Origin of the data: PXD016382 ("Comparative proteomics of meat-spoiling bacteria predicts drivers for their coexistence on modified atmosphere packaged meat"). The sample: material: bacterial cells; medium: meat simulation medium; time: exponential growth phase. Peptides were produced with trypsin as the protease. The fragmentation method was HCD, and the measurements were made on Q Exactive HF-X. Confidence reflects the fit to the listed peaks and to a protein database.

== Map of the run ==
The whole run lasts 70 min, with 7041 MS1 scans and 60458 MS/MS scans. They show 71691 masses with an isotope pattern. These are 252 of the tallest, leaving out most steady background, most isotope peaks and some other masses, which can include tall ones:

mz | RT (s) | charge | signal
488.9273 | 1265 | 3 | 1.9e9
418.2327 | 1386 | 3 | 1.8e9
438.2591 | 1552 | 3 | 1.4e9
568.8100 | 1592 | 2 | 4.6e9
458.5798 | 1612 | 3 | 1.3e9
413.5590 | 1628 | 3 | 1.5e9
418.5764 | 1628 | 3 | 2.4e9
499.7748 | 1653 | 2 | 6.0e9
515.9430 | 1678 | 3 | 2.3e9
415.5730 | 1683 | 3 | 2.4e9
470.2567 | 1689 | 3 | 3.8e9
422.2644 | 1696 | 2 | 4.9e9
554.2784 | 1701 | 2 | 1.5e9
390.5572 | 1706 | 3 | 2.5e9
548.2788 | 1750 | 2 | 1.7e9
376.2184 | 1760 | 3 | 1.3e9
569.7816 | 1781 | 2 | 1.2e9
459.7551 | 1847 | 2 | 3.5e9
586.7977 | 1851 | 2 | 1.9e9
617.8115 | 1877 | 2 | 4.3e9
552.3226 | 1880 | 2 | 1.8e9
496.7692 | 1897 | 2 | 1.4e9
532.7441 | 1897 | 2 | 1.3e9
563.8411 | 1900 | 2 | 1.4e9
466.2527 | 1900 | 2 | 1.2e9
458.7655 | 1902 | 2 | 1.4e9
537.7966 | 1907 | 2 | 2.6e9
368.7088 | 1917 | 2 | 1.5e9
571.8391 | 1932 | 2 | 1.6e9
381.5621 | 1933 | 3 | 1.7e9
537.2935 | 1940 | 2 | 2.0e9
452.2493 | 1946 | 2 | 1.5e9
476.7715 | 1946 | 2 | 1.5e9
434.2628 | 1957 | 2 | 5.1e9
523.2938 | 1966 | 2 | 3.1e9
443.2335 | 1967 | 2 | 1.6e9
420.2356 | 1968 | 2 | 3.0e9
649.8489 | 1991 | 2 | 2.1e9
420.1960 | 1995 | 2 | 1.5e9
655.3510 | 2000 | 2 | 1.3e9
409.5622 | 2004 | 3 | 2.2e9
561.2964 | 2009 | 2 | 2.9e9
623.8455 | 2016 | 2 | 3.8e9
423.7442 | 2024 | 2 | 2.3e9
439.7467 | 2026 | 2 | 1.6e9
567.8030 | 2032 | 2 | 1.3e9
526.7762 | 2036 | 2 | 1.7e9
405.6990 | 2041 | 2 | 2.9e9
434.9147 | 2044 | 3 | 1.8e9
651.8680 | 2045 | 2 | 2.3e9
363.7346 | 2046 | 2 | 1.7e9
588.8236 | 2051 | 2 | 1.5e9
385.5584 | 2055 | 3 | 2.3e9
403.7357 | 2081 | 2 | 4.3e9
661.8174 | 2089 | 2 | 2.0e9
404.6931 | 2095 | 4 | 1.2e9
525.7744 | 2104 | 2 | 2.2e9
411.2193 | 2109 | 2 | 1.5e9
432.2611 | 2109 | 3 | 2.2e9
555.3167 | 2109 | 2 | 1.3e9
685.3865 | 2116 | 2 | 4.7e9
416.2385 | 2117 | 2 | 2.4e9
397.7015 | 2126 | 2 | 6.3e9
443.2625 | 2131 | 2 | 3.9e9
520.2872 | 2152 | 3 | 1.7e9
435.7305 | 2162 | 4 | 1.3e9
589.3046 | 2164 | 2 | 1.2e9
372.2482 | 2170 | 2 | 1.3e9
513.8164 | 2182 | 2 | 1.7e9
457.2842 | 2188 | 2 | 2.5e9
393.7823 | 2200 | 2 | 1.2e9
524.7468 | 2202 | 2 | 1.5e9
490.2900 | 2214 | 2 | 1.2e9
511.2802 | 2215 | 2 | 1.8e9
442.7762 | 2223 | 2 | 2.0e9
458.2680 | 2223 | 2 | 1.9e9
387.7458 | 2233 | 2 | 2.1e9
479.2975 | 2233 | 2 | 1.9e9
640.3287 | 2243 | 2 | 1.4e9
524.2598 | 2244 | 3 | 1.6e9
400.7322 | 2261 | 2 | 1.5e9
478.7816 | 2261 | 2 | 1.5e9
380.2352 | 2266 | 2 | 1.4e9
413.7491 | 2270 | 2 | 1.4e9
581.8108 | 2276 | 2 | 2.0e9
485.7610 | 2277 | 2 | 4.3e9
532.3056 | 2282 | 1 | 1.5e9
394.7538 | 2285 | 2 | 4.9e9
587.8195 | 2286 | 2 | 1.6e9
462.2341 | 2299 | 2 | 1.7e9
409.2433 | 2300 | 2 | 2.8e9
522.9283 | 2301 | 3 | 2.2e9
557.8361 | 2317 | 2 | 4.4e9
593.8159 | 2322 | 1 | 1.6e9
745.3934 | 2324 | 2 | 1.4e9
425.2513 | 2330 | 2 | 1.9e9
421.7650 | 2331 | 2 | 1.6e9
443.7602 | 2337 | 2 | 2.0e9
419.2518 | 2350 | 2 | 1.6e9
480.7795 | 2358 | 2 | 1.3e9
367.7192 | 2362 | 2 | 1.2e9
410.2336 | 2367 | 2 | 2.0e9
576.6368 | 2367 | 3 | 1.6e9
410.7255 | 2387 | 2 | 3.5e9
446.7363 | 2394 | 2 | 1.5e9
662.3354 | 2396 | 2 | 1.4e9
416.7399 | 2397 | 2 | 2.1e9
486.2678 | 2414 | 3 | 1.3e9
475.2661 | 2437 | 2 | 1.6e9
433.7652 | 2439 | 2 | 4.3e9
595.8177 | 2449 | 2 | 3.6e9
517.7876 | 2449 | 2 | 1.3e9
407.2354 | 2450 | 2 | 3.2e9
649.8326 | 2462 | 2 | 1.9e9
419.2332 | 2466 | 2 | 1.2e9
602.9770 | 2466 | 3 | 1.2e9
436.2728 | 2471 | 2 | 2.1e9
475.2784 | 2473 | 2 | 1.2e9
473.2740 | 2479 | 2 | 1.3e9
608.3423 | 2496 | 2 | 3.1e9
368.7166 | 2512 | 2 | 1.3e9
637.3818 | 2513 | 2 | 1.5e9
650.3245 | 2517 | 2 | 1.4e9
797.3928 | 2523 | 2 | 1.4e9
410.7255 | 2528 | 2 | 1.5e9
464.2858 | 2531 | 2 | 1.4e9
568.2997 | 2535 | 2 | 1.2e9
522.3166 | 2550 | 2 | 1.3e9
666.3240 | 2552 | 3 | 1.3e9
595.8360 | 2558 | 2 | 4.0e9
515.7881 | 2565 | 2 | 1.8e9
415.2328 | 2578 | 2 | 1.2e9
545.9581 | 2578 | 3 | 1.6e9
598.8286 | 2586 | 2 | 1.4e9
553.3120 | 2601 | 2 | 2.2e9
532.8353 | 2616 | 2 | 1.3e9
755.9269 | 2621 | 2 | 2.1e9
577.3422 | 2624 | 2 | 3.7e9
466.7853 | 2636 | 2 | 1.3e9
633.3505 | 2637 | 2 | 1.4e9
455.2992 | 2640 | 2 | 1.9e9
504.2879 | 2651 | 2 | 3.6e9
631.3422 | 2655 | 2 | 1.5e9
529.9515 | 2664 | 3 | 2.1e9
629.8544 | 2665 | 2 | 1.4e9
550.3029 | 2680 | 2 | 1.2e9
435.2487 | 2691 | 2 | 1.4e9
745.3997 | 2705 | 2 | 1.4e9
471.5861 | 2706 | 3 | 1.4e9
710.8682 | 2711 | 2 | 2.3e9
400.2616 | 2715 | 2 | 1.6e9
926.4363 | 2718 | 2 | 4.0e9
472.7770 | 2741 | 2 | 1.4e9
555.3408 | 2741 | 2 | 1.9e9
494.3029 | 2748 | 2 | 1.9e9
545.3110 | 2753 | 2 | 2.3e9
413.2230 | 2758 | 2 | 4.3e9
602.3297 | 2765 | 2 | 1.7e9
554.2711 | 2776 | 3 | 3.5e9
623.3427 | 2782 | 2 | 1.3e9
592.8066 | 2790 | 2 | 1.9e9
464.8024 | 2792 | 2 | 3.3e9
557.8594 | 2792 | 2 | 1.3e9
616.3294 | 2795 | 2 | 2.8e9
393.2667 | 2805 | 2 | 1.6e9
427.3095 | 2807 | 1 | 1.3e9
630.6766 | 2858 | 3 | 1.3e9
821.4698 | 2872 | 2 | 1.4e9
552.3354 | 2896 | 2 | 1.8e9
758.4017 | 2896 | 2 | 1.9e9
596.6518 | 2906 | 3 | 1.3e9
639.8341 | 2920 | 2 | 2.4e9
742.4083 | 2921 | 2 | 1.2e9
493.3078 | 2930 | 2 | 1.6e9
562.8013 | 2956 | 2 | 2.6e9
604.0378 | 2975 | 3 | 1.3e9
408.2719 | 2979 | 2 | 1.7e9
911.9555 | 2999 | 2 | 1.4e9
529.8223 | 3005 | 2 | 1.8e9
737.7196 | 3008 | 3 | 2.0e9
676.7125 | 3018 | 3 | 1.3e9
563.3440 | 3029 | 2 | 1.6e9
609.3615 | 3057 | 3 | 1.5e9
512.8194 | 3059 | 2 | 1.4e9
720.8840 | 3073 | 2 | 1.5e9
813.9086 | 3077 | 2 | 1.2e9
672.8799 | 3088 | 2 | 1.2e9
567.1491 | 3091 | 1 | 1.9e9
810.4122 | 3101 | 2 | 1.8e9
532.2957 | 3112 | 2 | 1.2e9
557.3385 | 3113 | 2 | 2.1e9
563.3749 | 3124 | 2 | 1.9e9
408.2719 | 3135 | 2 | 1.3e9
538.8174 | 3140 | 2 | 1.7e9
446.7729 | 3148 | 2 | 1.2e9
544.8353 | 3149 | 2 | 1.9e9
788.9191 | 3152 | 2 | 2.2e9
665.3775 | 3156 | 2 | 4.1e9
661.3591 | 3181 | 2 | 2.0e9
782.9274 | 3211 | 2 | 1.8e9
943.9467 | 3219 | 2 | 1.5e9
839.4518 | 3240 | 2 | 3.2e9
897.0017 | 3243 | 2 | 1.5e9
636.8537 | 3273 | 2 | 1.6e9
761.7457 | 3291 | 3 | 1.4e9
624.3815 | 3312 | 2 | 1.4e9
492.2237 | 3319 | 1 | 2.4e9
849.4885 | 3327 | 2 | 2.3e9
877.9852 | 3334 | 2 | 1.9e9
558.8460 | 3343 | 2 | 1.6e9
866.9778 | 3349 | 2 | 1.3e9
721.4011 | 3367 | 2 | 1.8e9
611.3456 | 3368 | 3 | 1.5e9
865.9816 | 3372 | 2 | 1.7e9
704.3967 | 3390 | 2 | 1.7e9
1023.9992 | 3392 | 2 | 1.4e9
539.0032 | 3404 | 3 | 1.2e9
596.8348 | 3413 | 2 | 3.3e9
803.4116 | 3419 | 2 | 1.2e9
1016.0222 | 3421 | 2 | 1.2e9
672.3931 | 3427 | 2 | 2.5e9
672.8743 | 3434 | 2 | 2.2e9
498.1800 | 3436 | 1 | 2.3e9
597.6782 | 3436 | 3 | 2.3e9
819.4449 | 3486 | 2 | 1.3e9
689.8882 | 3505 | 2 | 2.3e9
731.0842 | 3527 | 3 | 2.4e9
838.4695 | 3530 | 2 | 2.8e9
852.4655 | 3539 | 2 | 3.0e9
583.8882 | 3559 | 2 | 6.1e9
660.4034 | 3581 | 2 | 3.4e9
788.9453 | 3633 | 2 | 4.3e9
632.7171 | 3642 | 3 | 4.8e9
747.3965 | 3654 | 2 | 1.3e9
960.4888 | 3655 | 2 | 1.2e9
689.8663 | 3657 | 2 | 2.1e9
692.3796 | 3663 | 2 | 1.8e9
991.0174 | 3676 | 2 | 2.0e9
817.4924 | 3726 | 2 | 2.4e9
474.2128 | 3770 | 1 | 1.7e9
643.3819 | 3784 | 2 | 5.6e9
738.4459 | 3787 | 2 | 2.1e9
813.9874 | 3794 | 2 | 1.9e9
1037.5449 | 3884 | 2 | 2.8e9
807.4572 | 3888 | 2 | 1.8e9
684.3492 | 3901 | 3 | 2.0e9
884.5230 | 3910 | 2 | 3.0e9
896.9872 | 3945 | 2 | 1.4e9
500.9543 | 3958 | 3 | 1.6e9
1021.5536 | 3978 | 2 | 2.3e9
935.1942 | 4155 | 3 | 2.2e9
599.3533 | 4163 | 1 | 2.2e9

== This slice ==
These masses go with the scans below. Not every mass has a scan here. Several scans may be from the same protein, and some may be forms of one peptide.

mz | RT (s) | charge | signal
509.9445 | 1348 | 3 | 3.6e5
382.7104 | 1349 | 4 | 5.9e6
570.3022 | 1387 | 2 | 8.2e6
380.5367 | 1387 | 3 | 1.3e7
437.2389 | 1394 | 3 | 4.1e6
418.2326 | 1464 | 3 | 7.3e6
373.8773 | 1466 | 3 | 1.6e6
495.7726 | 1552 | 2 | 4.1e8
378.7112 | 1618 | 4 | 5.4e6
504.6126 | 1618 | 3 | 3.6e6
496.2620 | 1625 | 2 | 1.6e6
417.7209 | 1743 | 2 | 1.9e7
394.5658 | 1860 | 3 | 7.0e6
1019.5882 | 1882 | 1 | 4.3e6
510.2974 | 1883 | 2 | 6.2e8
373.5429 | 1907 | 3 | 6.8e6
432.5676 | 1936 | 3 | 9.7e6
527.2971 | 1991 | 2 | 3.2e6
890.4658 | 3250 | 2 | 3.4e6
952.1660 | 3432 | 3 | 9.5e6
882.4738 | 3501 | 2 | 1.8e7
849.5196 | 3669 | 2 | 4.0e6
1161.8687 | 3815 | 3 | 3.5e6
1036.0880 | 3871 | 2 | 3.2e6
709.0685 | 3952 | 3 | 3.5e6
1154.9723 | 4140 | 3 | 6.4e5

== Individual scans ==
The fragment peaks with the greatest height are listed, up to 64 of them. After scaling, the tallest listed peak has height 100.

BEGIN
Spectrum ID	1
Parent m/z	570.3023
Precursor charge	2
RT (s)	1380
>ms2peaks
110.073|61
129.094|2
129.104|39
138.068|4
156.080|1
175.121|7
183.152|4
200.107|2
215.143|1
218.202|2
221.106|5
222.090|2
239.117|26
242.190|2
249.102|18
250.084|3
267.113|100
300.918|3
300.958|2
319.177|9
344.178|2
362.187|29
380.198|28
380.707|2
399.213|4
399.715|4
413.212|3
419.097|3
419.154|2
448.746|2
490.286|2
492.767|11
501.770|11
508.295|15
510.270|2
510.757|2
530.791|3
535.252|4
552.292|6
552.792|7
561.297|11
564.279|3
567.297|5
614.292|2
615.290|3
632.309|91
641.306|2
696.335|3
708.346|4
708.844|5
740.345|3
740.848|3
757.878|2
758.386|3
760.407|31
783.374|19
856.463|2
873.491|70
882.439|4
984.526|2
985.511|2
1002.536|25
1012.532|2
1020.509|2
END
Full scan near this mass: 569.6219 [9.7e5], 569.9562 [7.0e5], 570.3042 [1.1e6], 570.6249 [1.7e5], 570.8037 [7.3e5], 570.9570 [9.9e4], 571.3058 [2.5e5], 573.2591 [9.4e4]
ID: HELKPSEGSR
Probability correct: 99%
Ions assigned: 175.121: y1 | 319.177: y3 | 535.252: y5 | 632.309: y6 | 760.407: y7 | 380.707: y7++ | 873.491: y8 | 1002.536: y9 | 501.770: y9++ | 267.113: b2 | 380.198: b3 | 508.295: b4 | 614.292: y6-H2O | 856.463: y8-NH3 | 984.526: y9-H2O | 985.511: y9-NH3 | 492.767: y9-H2O++ | 249.102: b2-H2O | 362.187: b3-H2O | 490.286: b4-H2O | 239.117: a2 | 561.297: precursor-H2O++ | 242.190: int LK | 110.073: Imm-H

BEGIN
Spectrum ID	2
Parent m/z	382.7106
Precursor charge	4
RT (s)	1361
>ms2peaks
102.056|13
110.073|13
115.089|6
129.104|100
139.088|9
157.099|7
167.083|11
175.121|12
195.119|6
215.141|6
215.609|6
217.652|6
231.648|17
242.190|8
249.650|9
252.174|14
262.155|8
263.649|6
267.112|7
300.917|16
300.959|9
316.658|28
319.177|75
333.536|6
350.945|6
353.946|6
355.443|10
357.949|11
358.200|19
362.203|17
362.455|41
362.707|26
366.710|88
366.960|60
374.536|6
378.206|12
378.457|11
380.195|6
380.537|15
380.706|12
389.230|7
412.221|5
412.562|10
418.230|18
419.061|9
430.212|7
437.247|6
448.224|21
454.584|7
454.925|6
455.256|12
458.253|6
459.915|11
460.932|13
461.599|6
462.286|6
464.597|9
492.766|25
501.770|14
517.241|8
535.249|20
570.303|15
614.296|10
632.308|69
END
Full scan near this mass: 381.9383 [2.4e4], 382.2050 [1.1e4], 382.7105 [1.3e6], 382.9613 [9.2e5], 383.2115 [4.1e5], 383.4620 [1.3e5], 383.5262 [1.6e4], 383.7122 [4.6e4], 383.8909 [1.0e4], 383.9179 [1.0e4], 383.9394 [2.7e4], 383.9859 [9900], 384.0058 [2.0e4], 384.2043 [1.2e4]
Compared with scan 1, the neutral mass is about 388.22 Da heavier. Recurring here: that scan's y1, y3, y5, y6, y7++ and y9++.
ID: M(+15.99)KLHELKPSEGSR
Probability correct: 99%
Ions assigned: 175.121: y1 | 262.155: y2 | 319.177: y3 | 448.224: y4 | 535.249: y5 | 632.308: y6 | 316.658: y6++ | 380.706: y7++ | 437.247: y8++ | 501.770: y9++ | 570.303: y10++ | 380.537: y10+++ | 418.230: y11+++ | 460.932: y12+++ | 389.230: b3 | 195.119: b3++ | 263.649: b4++ | 430.212: y4-H2O | 215.609: y4-H2O++ | 517.241: y5-H2O | 614.296: y6-H2O | 492.766: y9-H2O++ | 462.286: b4-CH4SO | 366.710: precursor-CH4SO++++ | 378.206: precursor-H2O++++ | 378.457: precursor-NH3++++ | 380.195: int LHE | 102.056: Imm-E | 110.073: Imm-H | 366.960: precursor-CH4SO++++ iso1

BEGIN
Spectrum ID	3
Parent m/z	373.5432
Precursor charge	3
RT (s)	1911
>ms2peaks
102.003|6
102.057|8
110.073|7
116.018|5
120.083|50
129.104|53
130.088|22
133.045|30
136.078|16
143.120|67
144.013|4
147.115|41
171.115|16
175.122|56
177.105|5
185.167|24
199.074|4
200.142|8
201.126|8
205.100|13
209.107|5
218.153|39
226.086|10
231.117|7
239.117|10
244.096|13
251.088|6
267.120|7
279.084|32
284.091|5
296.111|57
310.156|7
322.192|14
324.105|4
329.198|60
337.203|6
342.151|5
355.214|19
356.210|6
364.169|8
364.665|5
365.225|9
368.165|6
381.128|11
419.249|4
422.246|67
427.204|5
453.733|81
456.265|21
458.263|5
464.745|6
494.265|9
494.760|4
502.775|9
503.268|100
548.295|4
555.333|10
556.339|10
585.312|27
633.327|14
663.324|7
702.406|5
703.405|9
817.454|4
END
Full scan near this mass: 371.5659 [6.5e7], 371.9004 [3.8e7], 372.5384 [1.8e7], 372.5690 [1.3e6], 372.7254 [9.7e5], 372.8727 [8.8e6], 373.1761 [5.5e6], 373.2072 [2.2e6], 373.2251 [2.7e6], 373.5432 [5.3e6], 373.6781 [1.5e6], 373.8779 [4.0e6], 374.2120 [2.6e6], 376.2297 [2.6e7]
ID: IVSRDEIMR
Probability correct: 99%
Ions assigned: 175.122: y1 | 419.249: y3 | 548.295: y4 | 663.324: y5 | 453.733: y7++ | 503.268: y8++ | 494.265: y8-H2O++ | 494.760: y8-NH3++ | 185.167: a2 | 102.057: Imm-E
Probable second peptide in the scan: AVENFVTHAK/3 at m/z 372.54, with 147.115: y1 | 171.115: b2 | 218.153: y2 | 355.214: y3 | 456.265: y4 | 555.333: y5 | 702.406: y6

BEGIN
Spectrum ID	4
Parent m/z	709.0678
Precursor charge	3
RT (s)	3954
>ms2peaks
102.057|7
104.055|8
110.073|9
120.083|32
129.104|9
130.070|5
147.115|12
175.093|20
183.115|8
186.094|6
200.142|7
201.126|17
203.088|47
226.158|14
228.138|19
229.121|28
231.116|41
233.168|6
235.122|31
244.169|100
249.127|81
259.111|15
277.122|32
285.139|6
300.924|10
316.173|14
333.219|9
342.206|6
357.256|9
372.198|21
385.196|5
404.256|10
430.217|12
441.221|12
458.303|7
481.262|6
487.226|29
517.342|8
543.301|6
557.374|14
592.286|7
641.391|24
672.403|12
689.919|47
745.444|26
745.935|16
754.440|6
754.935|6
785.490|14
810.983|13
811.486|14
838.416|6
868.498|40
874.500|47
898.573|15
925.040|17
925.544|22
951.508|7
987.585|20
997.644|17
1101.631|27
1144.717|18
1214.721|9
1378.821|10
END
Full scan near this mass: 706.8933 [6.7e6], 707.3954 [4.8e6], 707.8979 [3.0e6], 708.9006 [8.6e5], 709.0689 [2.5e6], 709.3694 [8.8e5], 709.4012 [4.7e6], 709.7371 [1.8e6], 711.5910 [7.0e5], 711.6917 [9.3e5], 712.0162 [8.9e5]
ID: EFLDIEPHFVILDVTLPK
Probability correct: 99%
Ions assigned: 147.115: y1 | 244.169: y2 | 357.256: y3 | 458.303: y4 | 557.374: y5 | 672.403: y6 | 785.490: y7 | 898.573: y8 | 997.644: y9 | 1144.717: y10 | 641.391: y11++ | 1378.821: y12 | 689.919: y12++ | 754.440: y13++ | 810.983: y14++ | 868.498: y15++ | 925.040: y16++ | 277.122: b2 | 129.104: y1-H2O | 226.158: y2-H2O | 745.935: y13-NH3++ | 259.111: b2-H2O | 372.198: b3-H2O | 487.226: b4-H2O | 102.057: a1 | 249.127: a2 | 183.115: int VT-H2O | 201.126: int VT | 229.121: int LD | 235.122: int PH | 285.139: int HF | 342.206: int LDI | 481.262: int PHFV | 110.073: Imm-H | 120.083: Imm-F | 754.935: y13++ iso1 | 811.486: y14++ iso1 | 925.544: y16++ iso1
Probable second peptide in the scan: MALNIEDIIASVK/2 at m/z 708.90, with 203.088: b2 | 316.173: b3 | 333.219: y3 | 404.256: y4 | 430.217: b4 | 517.342: y5 | 543.301: b5 | 874.500: y8 | 987.585: y9 | 1101.631: y10 | 1214.721: y11

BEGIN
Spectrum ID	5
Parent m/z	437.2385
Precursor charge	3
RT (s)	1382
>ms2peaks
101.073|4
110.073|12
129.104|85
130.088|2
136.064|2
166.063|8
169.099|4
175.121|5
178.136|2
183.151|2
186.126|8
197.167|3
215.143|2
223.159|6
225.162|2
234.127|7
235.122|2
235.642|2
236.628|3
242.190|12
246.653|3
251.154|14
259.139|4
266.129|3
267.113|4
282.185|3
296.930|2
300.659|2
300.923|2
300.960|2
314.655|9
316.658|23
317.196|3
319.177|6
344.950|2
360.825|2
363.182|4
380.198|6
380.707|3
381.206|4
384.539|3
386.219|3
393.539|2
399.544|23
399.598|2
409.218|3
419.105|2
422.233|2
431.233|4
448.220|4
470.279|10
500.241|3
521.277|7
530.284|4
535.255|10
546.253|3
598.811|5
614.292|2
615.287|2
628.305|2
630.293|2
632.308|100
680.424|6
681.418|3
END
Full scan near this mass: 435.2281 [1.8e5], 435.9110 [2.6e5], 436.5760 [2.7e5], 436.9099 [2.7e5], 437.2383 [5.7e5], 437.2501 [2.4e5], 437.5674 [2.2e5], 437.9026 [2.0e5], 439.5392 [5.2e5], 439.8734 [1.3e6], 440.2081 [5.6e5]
Compared with scan 1, the neutral mass is about 170.10 Da heavier. Shared peaks include that scan's y1, y3, y5 and y6.
ID: LHELK(+57.02)PSEGSR
Probability correct: 75%
Ions assigned: 175.121: y1 | 319.177: y3 | 448.220: y4 | 535.255: y5 | 632.308: y6 | 316.658: y6++ | 409.218: y7++ | 530.284: y9++ | 598.811: y10++ | 399.544: y10+++ | 251.154: b2 | 380.198: b3 | 614.292: y6-H2O | 615.287: y6-NH3 | 521.277: y9-H2O++ | 223.159: a2 | 431.233: precursor-H2O+++ | 267.113: int HE | 110.073: Imm-H

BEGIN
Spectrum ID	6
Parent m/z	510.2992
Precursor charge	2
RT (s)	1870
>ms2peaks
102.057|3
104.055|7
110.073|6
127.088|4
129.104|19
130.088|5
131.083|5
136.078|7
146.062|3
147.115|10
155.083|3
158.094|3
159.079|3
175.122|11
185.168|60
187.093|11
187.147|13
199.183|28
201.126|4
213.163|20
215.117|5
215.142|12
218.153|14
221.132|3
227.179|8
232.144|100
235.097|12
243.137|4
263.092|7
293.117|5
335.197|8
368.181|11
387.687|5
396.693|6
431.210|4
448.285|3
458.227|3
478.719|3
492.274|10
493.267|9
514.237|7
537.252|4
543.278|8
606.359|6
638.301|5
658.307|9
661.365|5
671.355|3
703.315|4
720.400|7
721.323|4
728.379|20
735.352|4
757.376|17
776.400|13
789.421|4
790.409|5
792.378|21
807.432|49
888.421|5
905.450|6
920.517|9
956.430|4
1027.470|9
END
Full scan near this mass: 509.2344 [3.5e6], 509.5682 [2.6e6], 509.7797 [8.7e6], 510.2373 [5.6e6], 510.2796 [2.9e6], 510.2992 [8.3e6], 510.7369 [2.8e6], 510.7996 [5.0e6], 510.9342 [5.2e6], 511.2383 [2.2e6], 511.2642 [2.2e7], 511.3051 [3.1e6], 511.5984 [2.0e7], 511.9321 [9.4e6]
ID: VLSNGTLSTK
Probability correct: 99%
Ions assigned: 147.115: y1 | 335.197: y3 | 448.285: y4 | 606.359: y6 | 720.400: y7 | 807.432: y8 | 920.517: y9 | 213.163: b2 | 129.104: y1-H2O | 130.088: y1-NH3 | 789.421: y8-H2O | 790.409: y8-NH3 | 185.168: a2
Probable second peptide in the scan: LLGPTNTM(+15.99)R/2 at m/z 509.78, with 175.122: y1 | 227.179: b2 | 537.252: y4 | 638.301: y5 | 735.352: y6 | 792.378: y7

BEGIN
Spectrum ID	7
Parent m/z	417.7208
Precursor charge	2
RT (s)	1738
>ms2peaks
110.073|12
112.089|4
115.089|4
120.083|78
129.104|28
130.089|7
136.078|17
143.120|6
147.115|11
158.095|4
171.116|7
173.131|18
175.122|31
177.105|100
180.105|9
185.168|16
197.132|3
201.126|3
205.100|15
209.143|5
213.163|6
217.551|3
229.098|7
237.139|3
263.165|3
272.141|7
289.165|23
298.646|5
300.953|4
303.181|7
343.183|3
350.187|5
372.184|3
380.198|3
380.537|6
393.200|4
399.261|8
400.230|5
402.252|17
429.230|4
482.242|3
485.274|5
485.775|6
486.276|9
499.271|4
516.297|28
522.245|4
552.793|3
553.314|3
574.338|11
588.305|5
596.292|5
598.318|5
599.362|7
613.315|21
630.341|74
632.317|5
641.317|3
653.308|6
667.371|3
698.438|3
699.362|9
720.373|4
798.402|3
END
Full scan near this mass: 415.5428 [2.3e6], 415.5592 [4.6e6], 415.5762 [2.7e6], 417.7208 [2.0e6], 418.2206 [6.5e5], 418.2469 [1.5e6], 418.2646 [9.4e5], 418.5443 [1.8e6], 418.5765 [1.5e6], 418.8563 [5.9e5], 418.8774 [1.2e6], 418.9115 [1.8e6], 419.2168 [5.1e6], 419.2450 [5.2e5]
ID: GFNNINR
Probability correct: 99%
Ions assigned: 175.122: y1 | 289.165: y2 | 402.252: y3 | 516.297: y4 | 630.341: y5 | 205.100: b2 | 158.095: y1-NH3 | 272.141: y2-NH3 | 499.271: y4-NH3 | 613.315: y5-NH3 | 177.105: a2 | 229.098: int NN | 112.089: Imm-R-NH3 | 120.083: Imm-F

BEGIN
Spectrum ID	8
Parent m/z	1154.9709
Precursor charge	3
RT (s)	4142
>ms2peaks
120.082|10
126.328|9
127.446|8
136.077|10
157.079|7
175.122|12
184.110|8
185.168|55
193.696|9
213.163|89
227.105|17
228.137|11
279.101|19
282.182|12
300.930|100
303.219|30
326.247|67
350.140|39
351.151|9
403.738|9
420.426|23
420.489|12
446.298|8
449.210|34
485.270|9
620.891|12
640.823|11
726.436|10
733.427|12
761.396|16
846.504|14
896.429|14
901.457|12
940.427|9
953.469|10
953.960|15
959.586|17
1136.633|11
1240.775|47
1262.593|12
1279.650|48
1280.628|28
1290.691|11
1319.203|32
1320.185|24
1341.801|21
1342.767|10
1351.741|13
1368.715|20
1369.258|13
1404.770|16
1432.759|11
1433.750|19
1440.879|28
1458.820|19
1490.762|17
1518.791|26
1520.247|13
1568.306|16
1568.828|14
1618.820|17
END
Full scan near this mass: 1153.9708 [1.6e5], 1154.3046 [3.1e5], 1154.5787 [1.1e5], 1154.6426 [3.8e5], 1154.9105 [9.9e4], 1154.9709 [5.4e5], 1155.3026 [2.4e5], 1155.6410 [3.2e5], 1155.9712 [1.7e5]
ID: DYAVVNVETLNRFEDGTVVTPALLIETGVISK
Probability correct: 90%
Ions assigned: 446.298: y4 | 733.427: y7 | 846.504: y8 | 959.586: y9 | 1240.775: y12 | 620.891: y12++ | 1341.801: y13 | 1440.879: y14 | 1351.741: y25++ | 279.101: b2 | 350.140: b3 | 449.210: b4 | 761.396: b7 | 1342.767: y25-H2O++ | 953.469: b17-H2O++ | 953.960: b17-NH3++ | 120.082: Imm-F | 136.077: Imm-Y

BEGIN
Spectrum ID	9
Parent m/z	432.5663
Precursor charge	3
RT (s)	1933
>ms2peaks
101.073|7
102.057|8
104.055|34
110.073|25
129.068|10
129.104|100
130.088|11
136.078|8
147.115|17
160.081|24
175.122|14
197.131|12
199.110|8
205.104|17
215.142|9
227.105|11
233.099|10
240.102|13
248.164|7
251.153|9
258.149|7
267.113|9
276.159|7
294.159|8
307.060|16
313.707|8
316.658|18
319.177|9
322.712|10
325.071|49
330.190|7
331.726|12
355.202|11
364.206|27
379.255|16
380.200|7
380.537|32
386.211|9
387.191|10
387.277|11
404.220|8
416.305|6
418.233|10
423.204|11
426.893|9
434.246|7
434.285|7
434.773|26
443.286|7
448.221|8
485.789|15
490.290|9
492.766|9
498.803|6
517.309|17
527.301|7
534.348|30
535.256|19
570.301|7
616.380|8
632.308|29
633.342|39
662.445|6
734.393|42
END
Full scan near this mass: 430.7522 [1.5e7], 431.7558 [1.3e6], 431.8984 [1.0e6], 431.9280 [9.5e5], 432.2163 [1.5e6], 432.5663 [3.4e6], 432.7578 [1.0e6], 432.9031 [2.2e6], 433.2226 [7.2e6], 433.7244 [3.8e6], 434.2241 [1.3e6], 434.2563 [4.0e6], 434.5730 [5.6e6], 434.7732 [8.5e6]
Compared with scan 1, this peptide measures about 156.09 Da heavier. The peaks in common include scan 1's y1, y3, y5 and y6. Moved by the same mass: scan 1's b2 to 423.204 (b3 here).
ID: (+43.01)-LHELKPSEGSR
Probability correct: 85%
Ions assigned: 175.122: y1 | 319.177: y3 | 448.221: y4 | 535.256: y5 | 632.308: y6 | 316.658: y6++ | 570.301: y10++ | 380.537: y10+++ | 294.159: b2 | 423.204: b3 | 492.766: y9-H2O++ | 129.104: a1 | 426.893: precursor-NH3+++ | 380.200: int HEL | 102.057: Imm-E | 110.073: Imm-H

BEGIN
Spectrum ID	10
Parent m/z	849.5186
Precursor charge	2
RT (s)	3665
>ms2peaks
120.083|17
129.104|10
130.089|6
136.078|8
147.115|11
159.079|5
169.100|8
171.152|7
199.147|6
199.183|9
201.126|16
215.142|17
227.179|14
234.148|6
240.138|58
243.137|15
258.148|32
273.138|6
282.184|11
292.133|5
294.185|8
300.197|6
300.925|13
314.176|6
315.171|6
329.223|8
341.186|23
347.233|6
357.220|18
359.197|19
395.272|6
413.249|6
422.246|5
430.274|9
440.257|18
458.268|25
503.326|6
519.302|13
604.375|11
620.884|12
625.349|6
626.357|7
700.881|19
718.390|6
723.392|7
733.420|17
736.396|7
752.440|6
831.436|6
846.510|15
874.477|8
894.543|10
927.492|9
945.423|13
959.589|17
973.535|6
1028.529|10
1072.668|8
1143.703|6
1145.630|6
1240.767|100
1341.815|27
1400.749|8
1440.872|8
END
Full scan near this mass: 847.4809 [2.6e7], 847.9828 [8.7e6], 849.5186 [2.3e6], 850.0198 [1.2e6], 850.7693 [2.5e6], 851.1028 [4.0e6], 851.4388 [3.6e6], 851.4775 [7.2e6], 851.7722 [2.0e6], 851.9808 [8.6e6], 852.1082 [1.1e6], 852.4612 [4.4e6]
Compared with scan 8, the neutral mass is about 1764.87 Da lighter. The peaks in common include scan 8's y7, y8, y9, y12, y12++, y13 and y14.
ID: GTVVTPALLIETGVISK
Probability correct: 99%
Ions assigned: 147.115: y1 | 234.148: y2 | 347.233: y3 | 503.326: y5 | 604.375: y6 | 733.420: y7 | 846.510: y8 | 959.589: y9 | 1072.668: y10 | 1143.703: y11 | 1240.767: y12 | 620.884: y12++ | 1341.815: y13 | 1440.872: y14 | 159.079: b2 | 258.148: b3 | 357.220: b4 | 458.268: b5 | 626.357: b7 | 129.104: y1-H2O | 130.089: y1-NH3 | 329.223: y3-H2O | 240.138: b3-H2O | 440.257: b5-H2O | 430.274: a5 | 169.100: int PA | 171.152: int VV-CO | 199.147: int VV | 199.183: int LL-CO | 201.126: int TV | 215.142: int IE-CO | 227.179: int LL | 243.137: int IE | 282.184: int PAL | 300.197: int TVV | 395.272: int PALL

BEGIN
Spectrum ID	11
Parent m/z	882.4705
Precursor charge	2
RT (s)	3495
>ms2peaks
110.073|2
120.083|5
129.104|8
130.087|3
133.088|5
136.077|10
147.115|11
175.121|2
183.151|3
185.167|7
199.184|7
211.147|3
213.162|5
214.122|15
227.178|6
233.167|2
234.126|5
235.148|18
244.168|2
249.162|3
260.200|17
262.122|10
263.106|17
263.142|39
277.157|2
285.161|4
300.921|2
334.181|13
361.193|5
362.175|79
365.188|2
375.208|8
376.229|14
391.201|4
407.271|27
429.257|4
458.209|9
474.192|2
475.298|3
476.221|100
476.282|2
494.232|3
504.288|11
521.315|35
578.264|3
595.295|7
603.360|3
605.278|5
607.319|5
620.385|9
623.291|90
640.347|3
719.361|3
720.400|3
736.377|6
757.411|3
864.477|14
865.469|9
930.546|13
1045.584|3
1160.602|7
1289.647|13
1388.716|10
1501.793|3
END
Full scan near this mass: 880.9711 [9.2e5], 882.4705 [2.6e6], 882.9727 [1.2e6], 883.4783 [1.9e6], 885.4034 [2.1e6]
ID: VYIVEDDPIILESMK
Probability correct: 99%
Ions assigned: 147.115: y1 | 365.188: y3 | 494.232: y4 | 607.319: y5 | 720.400: y6 | 930.546: y8 | 1045.584: y9 | 1160.602: y10 | 1289.647: y11 | 1388.716: y12 | 1501.793: y13 | 263.142: b2 | 376.229: b3 | 475.298: b4 | 719.361: b6 | 129.104: y1-H2O | 130.087: y1-NH3 | 476.221: y4-H2O | 235.148: a2 | 136.077: Imm-Y

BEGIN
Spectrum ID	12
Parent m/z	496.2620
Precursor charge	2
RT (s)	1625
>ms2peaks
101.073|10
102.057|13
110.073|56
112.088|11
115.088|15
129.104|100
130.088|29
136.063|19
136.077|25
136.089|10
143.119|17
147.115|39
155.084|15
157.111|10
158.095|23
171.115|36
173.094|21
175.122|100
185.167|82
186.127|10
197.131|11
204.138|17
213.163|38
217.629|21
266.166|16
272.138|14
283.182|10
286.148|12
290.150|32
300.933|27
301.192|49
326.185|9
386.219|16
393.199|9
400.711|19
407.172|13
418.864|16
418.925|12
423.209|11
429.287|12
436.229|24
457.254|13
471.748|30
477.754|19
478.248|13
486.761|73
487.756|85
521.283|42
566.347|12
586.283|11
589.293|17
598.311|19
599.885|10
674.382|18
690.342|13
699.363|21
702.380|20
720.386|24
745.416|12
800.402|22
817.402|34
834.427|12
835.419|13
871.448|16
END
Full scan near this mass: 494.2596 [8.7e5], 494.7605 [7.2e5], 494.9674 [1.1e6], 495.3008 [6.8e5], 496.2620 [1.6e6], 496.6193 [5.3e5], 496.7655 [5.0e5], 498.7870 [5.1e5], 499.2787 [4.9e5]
ID: RGFNNIN(+0.98)R
Probability correct: 98%
Ions assigned: 175.122: y1 | 290.150: y2 | 835.419: y7 | 589.293: b5 | 702.380: b6 | 817.402: b7 | 157.111: y1-H2O | 158.095: y1-NH3 | 272.138: y2-H2O | 286.148: b5-H2O++ | 674.382: a6 | 487.756: precursor-NH3++ | 112.088: Imm-R-NH3

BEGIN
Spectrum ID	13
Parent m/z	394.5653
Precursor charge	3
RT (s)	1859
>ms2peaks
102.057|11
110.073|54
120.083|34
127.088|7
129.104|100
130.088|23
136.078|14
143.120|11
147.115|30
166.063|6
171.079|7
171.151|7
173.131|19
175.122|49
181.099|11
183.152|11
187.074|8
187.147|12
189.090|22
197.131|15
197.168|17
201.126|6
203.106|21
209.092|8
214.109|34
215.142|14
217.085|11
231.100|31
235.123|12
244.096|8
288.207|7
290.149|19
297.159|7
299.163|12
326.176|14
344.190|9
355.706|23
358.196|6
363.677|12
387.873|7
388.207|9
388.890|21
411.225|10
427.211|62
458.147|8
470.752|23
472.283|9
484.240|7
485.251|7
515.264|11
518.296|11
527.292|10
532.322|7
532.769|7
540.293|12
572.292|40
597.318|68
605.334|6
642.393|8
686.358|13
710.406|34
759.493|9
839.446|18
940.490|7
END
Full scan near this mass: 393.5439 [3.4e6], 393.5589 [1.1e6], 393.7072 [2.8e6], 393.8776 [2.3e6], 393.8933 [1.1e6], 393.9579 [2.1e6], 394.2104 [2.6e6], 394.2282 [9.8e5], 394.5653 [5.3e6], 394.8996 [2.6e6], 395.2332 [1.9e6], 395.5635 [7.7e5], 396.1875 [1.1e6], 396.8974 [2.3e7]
ID: KLTEIGIHDR
Probability correct: 99%
Ions assigned: 175.122: y1 | 290.149: y2 | 427.211: y3 | 214.109: y3++ | 540.293: y4 | 597.318: y5 | 299.163: y5++ | 710.406: y6 | 355.706: y6++ | 839.446: y7 | 940.490: y8 | 470.752: y8++ | 527.292: y9++ | 472.283: b4 | 642.393: b6 | 411.225: y7-H2O++ | 388.890: precursor-NH3+++ | 187.147: int LT-CO | 197.131: int LT-H2O | 203.106: int TE-CO | 215.142: int LT | 231.100: int TE | 102.057: Imm-E | 110.073: Imm-H

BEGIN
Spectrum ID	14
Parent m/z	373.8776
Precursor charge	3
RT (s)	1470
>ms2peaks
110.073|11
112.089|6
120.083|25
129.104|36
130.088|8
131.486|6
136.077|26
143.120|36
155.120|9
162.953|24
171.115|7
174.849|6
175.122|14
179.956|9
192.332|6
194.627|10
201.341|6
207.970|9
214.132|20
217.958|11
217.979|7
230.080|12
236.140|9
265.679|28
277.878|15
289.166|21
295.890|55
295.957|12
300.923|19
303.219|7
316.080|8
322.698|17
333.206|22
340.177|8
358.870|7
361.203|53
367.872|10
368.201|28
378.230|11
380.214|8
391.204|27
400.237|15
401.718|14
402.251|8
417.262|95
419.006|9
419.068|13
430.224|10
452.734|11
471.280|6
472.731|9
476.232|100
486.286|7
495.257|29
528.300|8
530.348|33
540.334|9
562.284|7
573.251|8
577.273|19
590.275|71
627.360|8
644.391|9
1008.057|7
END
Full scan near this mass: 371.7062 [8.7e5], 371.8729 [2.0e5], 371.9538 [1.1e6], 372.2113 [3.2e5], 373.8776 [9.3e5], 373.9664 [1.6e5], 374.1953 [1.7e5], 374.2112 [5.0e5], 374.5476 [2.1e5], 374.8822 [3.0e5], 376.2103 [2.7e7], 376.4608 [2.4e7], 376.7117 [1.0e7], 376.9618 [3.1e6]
ID: RGFN(+0.98)NINRK
Probability correct: 99%
Ions assigned: 303.219: y2 | 417.262: y3 | 530.348: y4 | 265.679: y4++ | 644.391: y5 | 322.698: y5++ | 380.214: y6++ | 214.132: b2 | 361.203: b3 | 476.232: b4 | 590.275: b5 | 129.104: y1-H2O | 130.088: y1-NH3 | 400.237: y3-NH3 | 627.360: y5-NH3 | 573.251: b5-NH3 | 333.206: a3 | 562.284: a5 | 367.872: precursor-H2O+++ | 368.201: precursor-NH3+++ | 230.080: int N(+0.98)N | 112.089: Imm-R-NH3 | 120.083: Imm-F

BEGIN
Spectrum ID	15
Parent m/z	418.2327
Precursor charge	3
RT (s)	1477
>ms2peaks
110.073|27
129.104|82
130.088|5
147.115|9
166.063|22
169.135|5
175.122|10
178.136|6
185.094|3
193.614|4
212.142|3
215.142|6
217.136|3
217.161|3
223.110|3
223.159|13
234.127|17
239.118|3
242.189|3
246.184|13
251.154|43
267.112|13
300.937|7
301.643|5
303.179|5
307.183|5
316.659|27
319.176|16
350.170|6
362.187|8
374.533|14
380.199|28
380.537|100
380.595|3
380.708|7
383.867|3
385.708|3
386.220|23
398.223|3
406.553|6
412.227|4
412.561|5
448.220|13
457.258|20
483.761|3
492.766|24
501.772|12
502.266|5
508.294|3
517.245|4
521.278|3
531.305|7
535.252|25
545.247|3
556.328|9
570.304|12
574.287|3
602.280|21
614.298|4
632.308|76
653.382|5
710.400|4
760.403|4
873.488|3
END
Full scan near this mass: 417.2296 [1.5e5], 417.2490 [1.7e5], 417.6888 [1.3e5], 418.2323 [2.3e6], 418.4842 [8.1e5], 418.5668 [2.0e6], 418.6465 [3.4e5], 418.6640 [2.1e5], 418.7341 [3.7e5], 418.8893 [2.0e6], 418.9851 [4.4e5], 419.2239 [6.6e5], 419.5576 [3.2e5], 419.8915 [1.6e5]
Compared with scan 9, this peptide measures about 43.00 Da lighter. Shared peaks include scan 9's y1, y3, y4, y5, y6, y6++, y10++ and y10+++. Moved by the same mass: scan 9's b2 to 251.154, b3 to 380.199.
ID: LHELKPSEGSR
Probability correct: 99%
Ions assigned: 175.122: y1 | 319.176: y3 | 448.220: y4 | 535.252: y5 | 632.308: y6 | 316.659: y6++ | 760.403: y7 | 380.708: y7++ | 873.488: y8 | 501.772: y9++ | 570.304: y10++ | 380.537: y10+++ | 251.154: b2 | 380.199: b3 | 517.245: y5-H2O | 614.298: y6-H2O | 492.766: y9-H2O++ | 362.187: b3-H2O | 223.159: a2 | 412.227: precursor-H2O+++ | 412.561: precursor-NH3+++ | 185.094: int PS | 239.118: int HE-CO | 242.189: int LK | 267.112: int HE | 508.294: int HELK | 110.073: Imm-H
Probable second peptide in the scan: RPGSM(+15.99)GPVAPNR/3 at m/z 418.89, with 386.220: y3 | 398.223: b4 | 457.258: y4 | 556.328: y5 | 602.280: b6 | 653.382: y6 | 710.400: y7

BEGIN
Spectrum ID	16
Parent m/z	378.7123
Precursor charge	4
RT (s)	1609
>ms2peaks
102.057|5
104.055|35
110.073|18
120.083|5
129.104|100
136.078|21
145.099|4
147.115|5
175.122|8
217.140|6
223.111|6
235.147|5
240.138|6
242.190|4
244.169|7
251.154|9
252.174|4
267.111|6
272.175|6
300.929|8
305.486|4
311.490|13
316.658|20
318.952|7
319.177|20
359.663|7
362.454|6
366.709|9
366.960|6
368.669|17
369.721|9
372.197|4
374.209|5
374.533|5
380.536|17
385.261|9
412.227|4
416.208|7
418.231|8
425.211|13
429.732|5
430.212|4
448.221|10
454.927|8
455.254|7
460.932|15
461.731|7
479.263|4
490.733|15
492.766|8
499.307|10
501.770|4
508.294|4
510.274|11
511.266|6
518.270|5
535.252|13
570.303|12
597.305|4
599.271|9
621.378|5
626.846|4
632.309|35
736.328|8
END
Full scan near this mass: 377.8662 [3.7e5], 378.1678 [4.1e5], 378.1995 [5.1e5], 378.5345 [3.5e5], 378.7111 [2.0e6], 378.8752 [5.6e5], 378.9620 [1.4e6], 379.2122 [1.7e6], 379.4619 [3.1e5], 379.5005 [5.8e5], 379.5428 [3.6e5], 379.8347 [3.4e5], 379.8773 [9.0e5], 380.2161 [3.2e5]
Against scan 2, this peptide measures about 15.99 Da lighter. Shared peaks include scan 2's y5, y6, y6++, y9++, y10++, y10+++, y11+++ and y12+++.
ID: MKLHELKPSEGSR
Probability correct: 99%
Ions assigned: 175.122: y1 | 319.177: y3 | 448.221: y4 | 535.252: y5 | 632.309: y6 | 316.658: y6++ | 501.770: y9++ | 570.303: y10++ | 380.536: y10+++ | 626.846: y11++ | 418.231: y11+++ | 460.932: y12+++ | 430.212: y4-H2O | 372.197: y7-NH3++ | 492.766: y9-H2O++ | 374.209: precursor-H2O++++ | 508.294: int KLHE | 102.057: Imm-E | 104.055: Imm-M | 110.073: Imm-H

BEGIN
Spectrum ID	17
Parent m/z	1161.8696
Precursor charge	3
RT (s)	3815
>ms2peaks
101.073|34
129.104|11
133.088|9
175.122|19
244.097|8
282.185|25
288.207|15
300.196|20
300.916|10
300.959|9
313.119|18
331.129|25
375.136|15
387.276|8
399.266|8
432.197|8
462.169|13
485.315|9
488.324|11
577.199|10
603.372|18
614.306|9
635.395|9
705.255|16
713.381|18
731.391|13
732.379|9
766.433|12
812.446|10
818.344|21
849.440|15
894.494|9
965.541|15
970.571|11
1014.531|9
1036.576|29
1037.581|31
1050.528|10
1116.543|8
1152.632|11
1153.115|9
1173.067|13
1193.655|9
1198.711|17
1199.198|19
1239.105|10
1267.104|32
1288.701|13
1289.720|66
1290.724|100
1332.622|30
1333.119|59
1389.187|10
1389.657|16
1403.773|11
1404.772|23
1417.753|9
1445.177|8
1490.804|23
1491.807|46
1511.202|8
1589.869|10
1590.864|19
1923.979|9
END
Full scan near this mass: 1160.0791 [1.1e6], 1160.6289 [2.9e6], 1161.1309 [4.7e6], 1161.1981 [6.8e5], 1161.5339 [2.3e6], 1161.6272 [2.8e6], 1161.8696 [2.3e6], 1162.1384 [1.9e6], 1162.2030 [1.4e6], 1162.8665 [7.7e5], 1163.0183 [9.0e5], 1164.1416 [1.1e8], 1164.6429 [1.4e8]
ID: DSQMDQIMGMNMGADYYIEKPVDMDILMAR as its M+2 isotope
Probability correct: 85%
Ions assigned: 175.122: y1 | 603.372: y5 | 849.440: y7 | 1288.701: y11 | 1417.753: y12 | 1050.528: y18++ | 1173.067: y20++ | 1267.104: y22++ | 1332.622: y23++ | 331.129: b3 | 462.169: b4 | 577.199: b5 | 705.255: b6 | 818.344: b7 | 313.119: b3-H2O | 244.097: int GAD | 375.136: int QMD | 101.073: Imm-Q | 1333.119: y23++ iso1

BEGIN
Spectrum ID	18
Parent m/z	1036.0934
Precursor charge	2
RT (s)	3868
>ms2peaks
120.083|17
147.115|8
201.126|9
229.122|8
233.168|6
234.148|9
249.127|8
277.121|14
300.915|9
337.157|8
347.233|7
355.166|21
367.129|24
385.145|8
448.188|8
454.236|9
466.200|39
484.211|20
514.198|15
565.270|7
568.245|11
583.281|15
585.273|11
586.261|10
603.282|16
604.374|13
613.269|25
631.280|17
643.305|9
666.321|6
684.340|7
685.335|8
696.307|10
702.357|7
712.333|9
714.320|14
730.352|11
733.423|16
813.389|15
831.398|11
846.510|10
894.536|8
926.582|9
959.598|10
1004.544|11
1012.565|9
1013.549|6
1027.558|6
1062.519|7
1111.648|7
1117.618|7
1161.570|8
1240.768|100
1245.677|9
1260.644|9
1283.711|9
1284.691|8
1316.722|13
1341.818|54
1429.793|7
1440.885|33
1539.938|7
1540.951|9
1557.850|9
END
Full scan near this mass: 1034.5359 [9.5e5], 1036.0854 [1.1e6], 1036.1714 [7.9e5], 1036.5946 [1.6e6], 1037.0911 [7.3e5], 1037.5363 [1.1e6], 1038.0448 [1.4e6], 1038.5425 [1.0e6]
ID: FED(-18.01)GTVVTPALLIETGVISK
Probability correct: 50%
Next best: FEDGT(-18.01)VVTPALLIETGVISK 40%
Ions assigned, assuming the first: 147.115: y1 | 234.148: y2 | 347.233: y3 | 604.374: y6 | 733.423: y7 | 846.510: y8 | 959.598: y9 | 1240.768: y12 | 1341.818: y13 | 1440.885: y14 | 277.121: b2 | 631.280: b6 | 730.352: b7 | 831.398: b8 | 514.198: b5-H2O | 613.269: b6-H2O | 712.333: b7-H2O | 813.389: b8-H2O | 249.127: a2 | 603.282: a6 | 702.357: a7 | 201.126: int TV | 355.166: int D(-18.01)GTV | 120.083: Imm-F

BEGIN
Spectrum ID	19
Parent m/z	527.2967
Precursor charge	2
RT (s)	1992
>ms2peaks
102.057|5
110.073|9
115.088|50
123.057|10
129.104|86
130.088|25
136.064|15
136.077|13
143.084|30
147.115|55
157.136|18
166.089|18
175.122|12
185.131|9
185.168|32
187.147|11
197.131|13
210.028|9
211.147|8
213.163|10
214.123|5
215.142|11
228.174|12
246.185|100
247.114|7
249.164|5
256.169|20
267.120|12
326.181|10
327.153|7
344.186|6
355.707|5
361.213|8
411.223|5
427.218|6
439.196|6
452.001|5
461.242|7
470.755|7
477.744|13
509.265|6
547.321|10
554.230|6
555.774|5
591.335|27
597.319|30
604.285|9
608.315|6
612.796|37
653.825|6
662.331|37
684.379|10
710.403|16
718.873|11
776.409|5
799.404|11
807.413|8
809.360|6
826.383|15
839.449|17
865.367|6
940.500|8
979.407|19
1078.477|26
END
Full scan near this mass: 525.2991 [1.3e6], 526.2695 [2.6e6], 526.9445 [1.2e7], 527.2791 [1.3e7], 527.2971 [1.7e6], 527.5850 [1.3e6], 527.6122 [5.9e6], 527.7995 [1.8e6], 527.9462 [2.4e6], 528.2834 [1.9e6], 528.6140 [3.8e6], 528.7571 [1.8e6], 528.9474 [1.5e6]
Relative to scan 13, the neutral mass is about 128.10 Da lighter. Shared peaks include that scan's y1, y5, y6, y6++, y7, y8 and y8++. Shifted by that mass: scan 13's b4 to 344.186 (b3 here).
ID: LTEIGIHDR
Probability correct: 90%
Ions assigned: 175.122: y1 | 597.319: y5 | 710.403: y6 | 355.707: y6++ | 839.449: y7 | 940.500: y8 | 470.755: y8++ | 215.142: b2 | 344.186: b3 | 411.223: y7-H2O++ | 197.131: b2-H2O | 187.147: a2 | 102.057: Imm-E | 110.073: Imm-H

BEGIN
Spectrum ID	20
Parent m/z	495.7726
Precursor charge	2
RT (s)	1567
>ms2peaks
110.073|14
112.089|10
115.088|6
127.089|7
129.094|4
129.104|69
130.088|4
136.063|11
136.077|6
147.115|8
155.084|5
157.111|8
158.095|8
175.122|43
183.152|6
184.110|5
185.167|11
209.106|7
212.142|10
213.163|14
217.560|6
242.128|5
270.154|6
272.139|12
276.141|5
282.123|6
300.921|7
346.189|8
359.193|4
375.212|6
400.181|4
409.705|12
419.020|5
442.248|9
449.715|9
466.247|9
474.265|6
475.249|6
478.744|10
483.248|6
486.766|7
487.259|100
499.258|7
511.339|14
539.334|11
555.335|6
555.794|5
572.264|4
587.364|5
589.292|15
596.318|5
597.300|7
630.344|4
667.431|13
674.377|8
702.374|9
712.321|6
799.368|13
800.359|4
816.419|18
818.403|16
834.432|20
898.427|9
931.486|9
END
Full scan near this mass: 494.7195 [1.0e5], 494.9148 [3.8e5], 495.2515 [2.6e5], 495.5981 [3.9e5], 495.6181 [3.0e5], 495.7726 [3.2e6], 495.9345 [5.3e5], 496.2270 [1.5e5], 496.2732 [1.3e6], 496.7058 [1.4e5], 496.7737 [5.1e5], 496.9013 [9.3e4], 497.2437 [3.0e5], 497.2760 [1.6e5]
Against scan 12, the neutral mass is about 0.98 Da lighter. The peaks in common include scan 12's b5, b6 and y1. Moved by the same mass: that scan's b7 to 816.419, y7 to 834.432.
ID: RGFNNINR
Probability correct: 99%
Ions assigned: 175.122: y1 | 630.344: y5 | 834.432: y7 | 475.249: b4 | 589.292: b5 | 702.374: b6 | 816.419: b7 | 157.111: y1-H2O | 158.095: y1-NH3 | 272.139: y2-NH3 | 572.264: b5-NH3 | 486.766: precursor-H2O++ | 487.259: precursor-NH3++ | 112.089: Imm-R-NH3
Probable second peptide in the scan: M(+15.99)KVLVVSDNHGNR/3 at m/z 495.60, with 276.141: b2 | 346.189: y3 | 375.212: b3 | 483.248: y4 | 587.364: b5 | 712.321: y6 | 898.427: y8

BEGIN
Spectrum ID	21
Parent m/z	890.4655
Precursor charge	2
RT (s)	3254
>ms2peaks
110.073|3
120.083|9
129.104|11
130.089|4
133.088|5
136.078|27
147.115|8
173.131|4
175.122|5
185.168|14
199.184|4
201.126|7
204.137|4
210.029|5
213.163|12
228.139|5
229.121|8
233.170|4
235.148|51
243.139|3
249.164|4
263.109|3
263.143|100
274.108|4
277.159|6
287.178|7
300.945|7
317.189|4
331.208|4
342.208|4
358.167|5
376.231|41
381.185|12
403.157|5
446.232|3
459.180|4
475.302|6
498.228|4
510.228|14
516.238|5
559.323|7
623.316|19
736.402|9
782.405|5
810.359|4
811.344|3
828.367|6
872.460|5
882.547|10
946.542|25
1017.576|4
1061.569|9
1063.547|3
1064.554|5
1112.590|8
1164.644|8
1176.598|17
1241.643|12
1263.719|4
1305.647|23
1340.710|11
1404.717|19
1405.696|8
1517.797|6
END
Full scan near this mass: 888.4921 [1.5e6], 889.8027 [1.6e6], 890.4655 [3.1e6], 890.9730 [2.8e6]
Compared with scan 11, this peptide measures about 15.99 Da heavier. Shared peaks include that scan's b2, b3, b4 and y1. Shifted by that mass: that scan's y3 to 381.185, y4 to 510.228, y5 to 623.316, y6 to 736.402, y8 to 946.542.
ID: VYIVEDDPIILESM(+15.99)K
Probability correct: 90%
Ions assigned: 147.115: y1 | 381.185: y3 | 510.228: y4 | 623.316: y5 | 736.402: y6 | 946.542: y8 | 1061.569: y9 | 1176.598: y10 | 1305.647: y11 | 1404.717: y12 | 1517.797: y13 | 263.143: b2 | 376.231: b3 | 475.302: b4 | 129.104: y1-H2O | 130.089: y1-NH3 | 317.189: y3-CH4SO | 446.232: y4-CH4SO | 882.547: y8-CH4SO | 1241.643: y11-CH4SO | 1340.710: y12-CH4SO | 235.148: a2 | 185.168: int IV-CO | 201.126: int VE-CO | 213.163: int IV | 229.121: int VE | 243.139: int LE | 249.164: int YI-CO | 277.159: int YI | 342.208: int IVE | 459.180: int VEDD | 136.078: Imm-Y

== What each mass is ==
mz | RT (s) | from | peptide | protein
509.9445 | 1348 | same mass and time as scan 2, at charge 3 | M(+15.99)KLHELKPSEGSR | rplO
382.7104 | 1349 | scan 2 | M(+15.99)KLHELKPSEGSR | rplO
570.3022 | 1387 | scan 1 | HELKPSEGSR | rplO
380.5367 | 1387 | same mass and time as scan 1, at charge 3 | HELKPSEGSR | rplO
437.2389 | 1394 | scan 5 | LHELK(+57.02)PSEGSR (uncertain) | rplO, if the peptide is right
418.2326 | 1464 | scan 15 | LHELKPSEGSR | rplO
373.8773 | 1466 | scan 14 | RGFN(+0.98)NINRK | rplO
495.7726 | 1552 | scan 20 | RGFNNINR | rplO
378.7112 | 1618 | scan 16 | MKLHELKPSEGSR | rplO
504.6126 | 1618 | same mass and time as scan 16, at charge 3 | MKLHELKPSEGSR | rplO
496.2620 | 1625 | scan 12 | RGFNNIN(+0.98)R | rplO
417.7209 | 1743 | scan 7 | GFNNINR | rplO
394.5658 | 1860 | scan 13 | KLTEIGIHDR | DNA-binding response regulator (A0A291C1E7)
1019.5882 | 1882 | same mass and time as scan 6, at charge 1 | VLSNGTLSTK | rplO
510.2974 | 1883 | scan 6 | VLSNGTLSTK | rplO
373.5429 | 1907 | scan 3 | IVSRDEIMR | DNA-binding response regulator (A0A291C1E7)
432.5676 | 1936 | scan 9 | (+43.01)-LHELKPSEGSR | rplO
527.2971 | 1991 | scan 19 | LTEIGIHDR | DNA-binding response regulator (A0A291C1E7)
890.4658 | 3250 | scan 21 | VYIVEDDPIILESM(+15.99)K | DNA-binding response regulator (A0A291C1E7)
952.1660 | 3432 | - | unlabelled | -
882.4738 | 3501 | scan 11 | VYIVEDDPIILESMK | DNA-binding response regulator (A0A291C1E7)
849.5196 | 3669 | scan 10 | GTVVTPALLIETGVISK | rplO
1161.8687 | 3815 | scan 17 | DSQMDQIMGMNMGADYYIEKPVDMDILMAR as its M+2 isotope | DNA-binding response regulator (A0A291C1E7)
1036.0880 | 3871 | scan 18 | FED(-18.01)GTVVTPALLIETGVISK (site uncertain) | rplO
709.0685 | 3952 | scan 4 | EFLDIEPHFVILDVTLPK | DNA-binding response regulator (A0A291C1E7)
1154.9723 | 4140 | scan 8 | DYAVVNVETLNRFEDGTVVTPALLIETGVISK | rplO

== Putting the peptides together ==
- Scans 1, 2, 6, 7, 8, 9, 10, 12, 14, 15, 16, 18 and 20: 10 peptides of Large ribosomal subunit protein uL15 (rplO, A0A1D2LJQ8). These scans cover residues 1-13, 64-104 and 111-120 of its 146 residues. Scan 5 may belong here too.
- Scans 3, 4, 11, 13, 17, 19 and 21: 6 peptides of DNA-binding response regulator (CNY62_09305, A0A291C1E7). These scans cover residues 4-18, 40-57, 82-111, 172-180 and 204-213 of its 225 residues.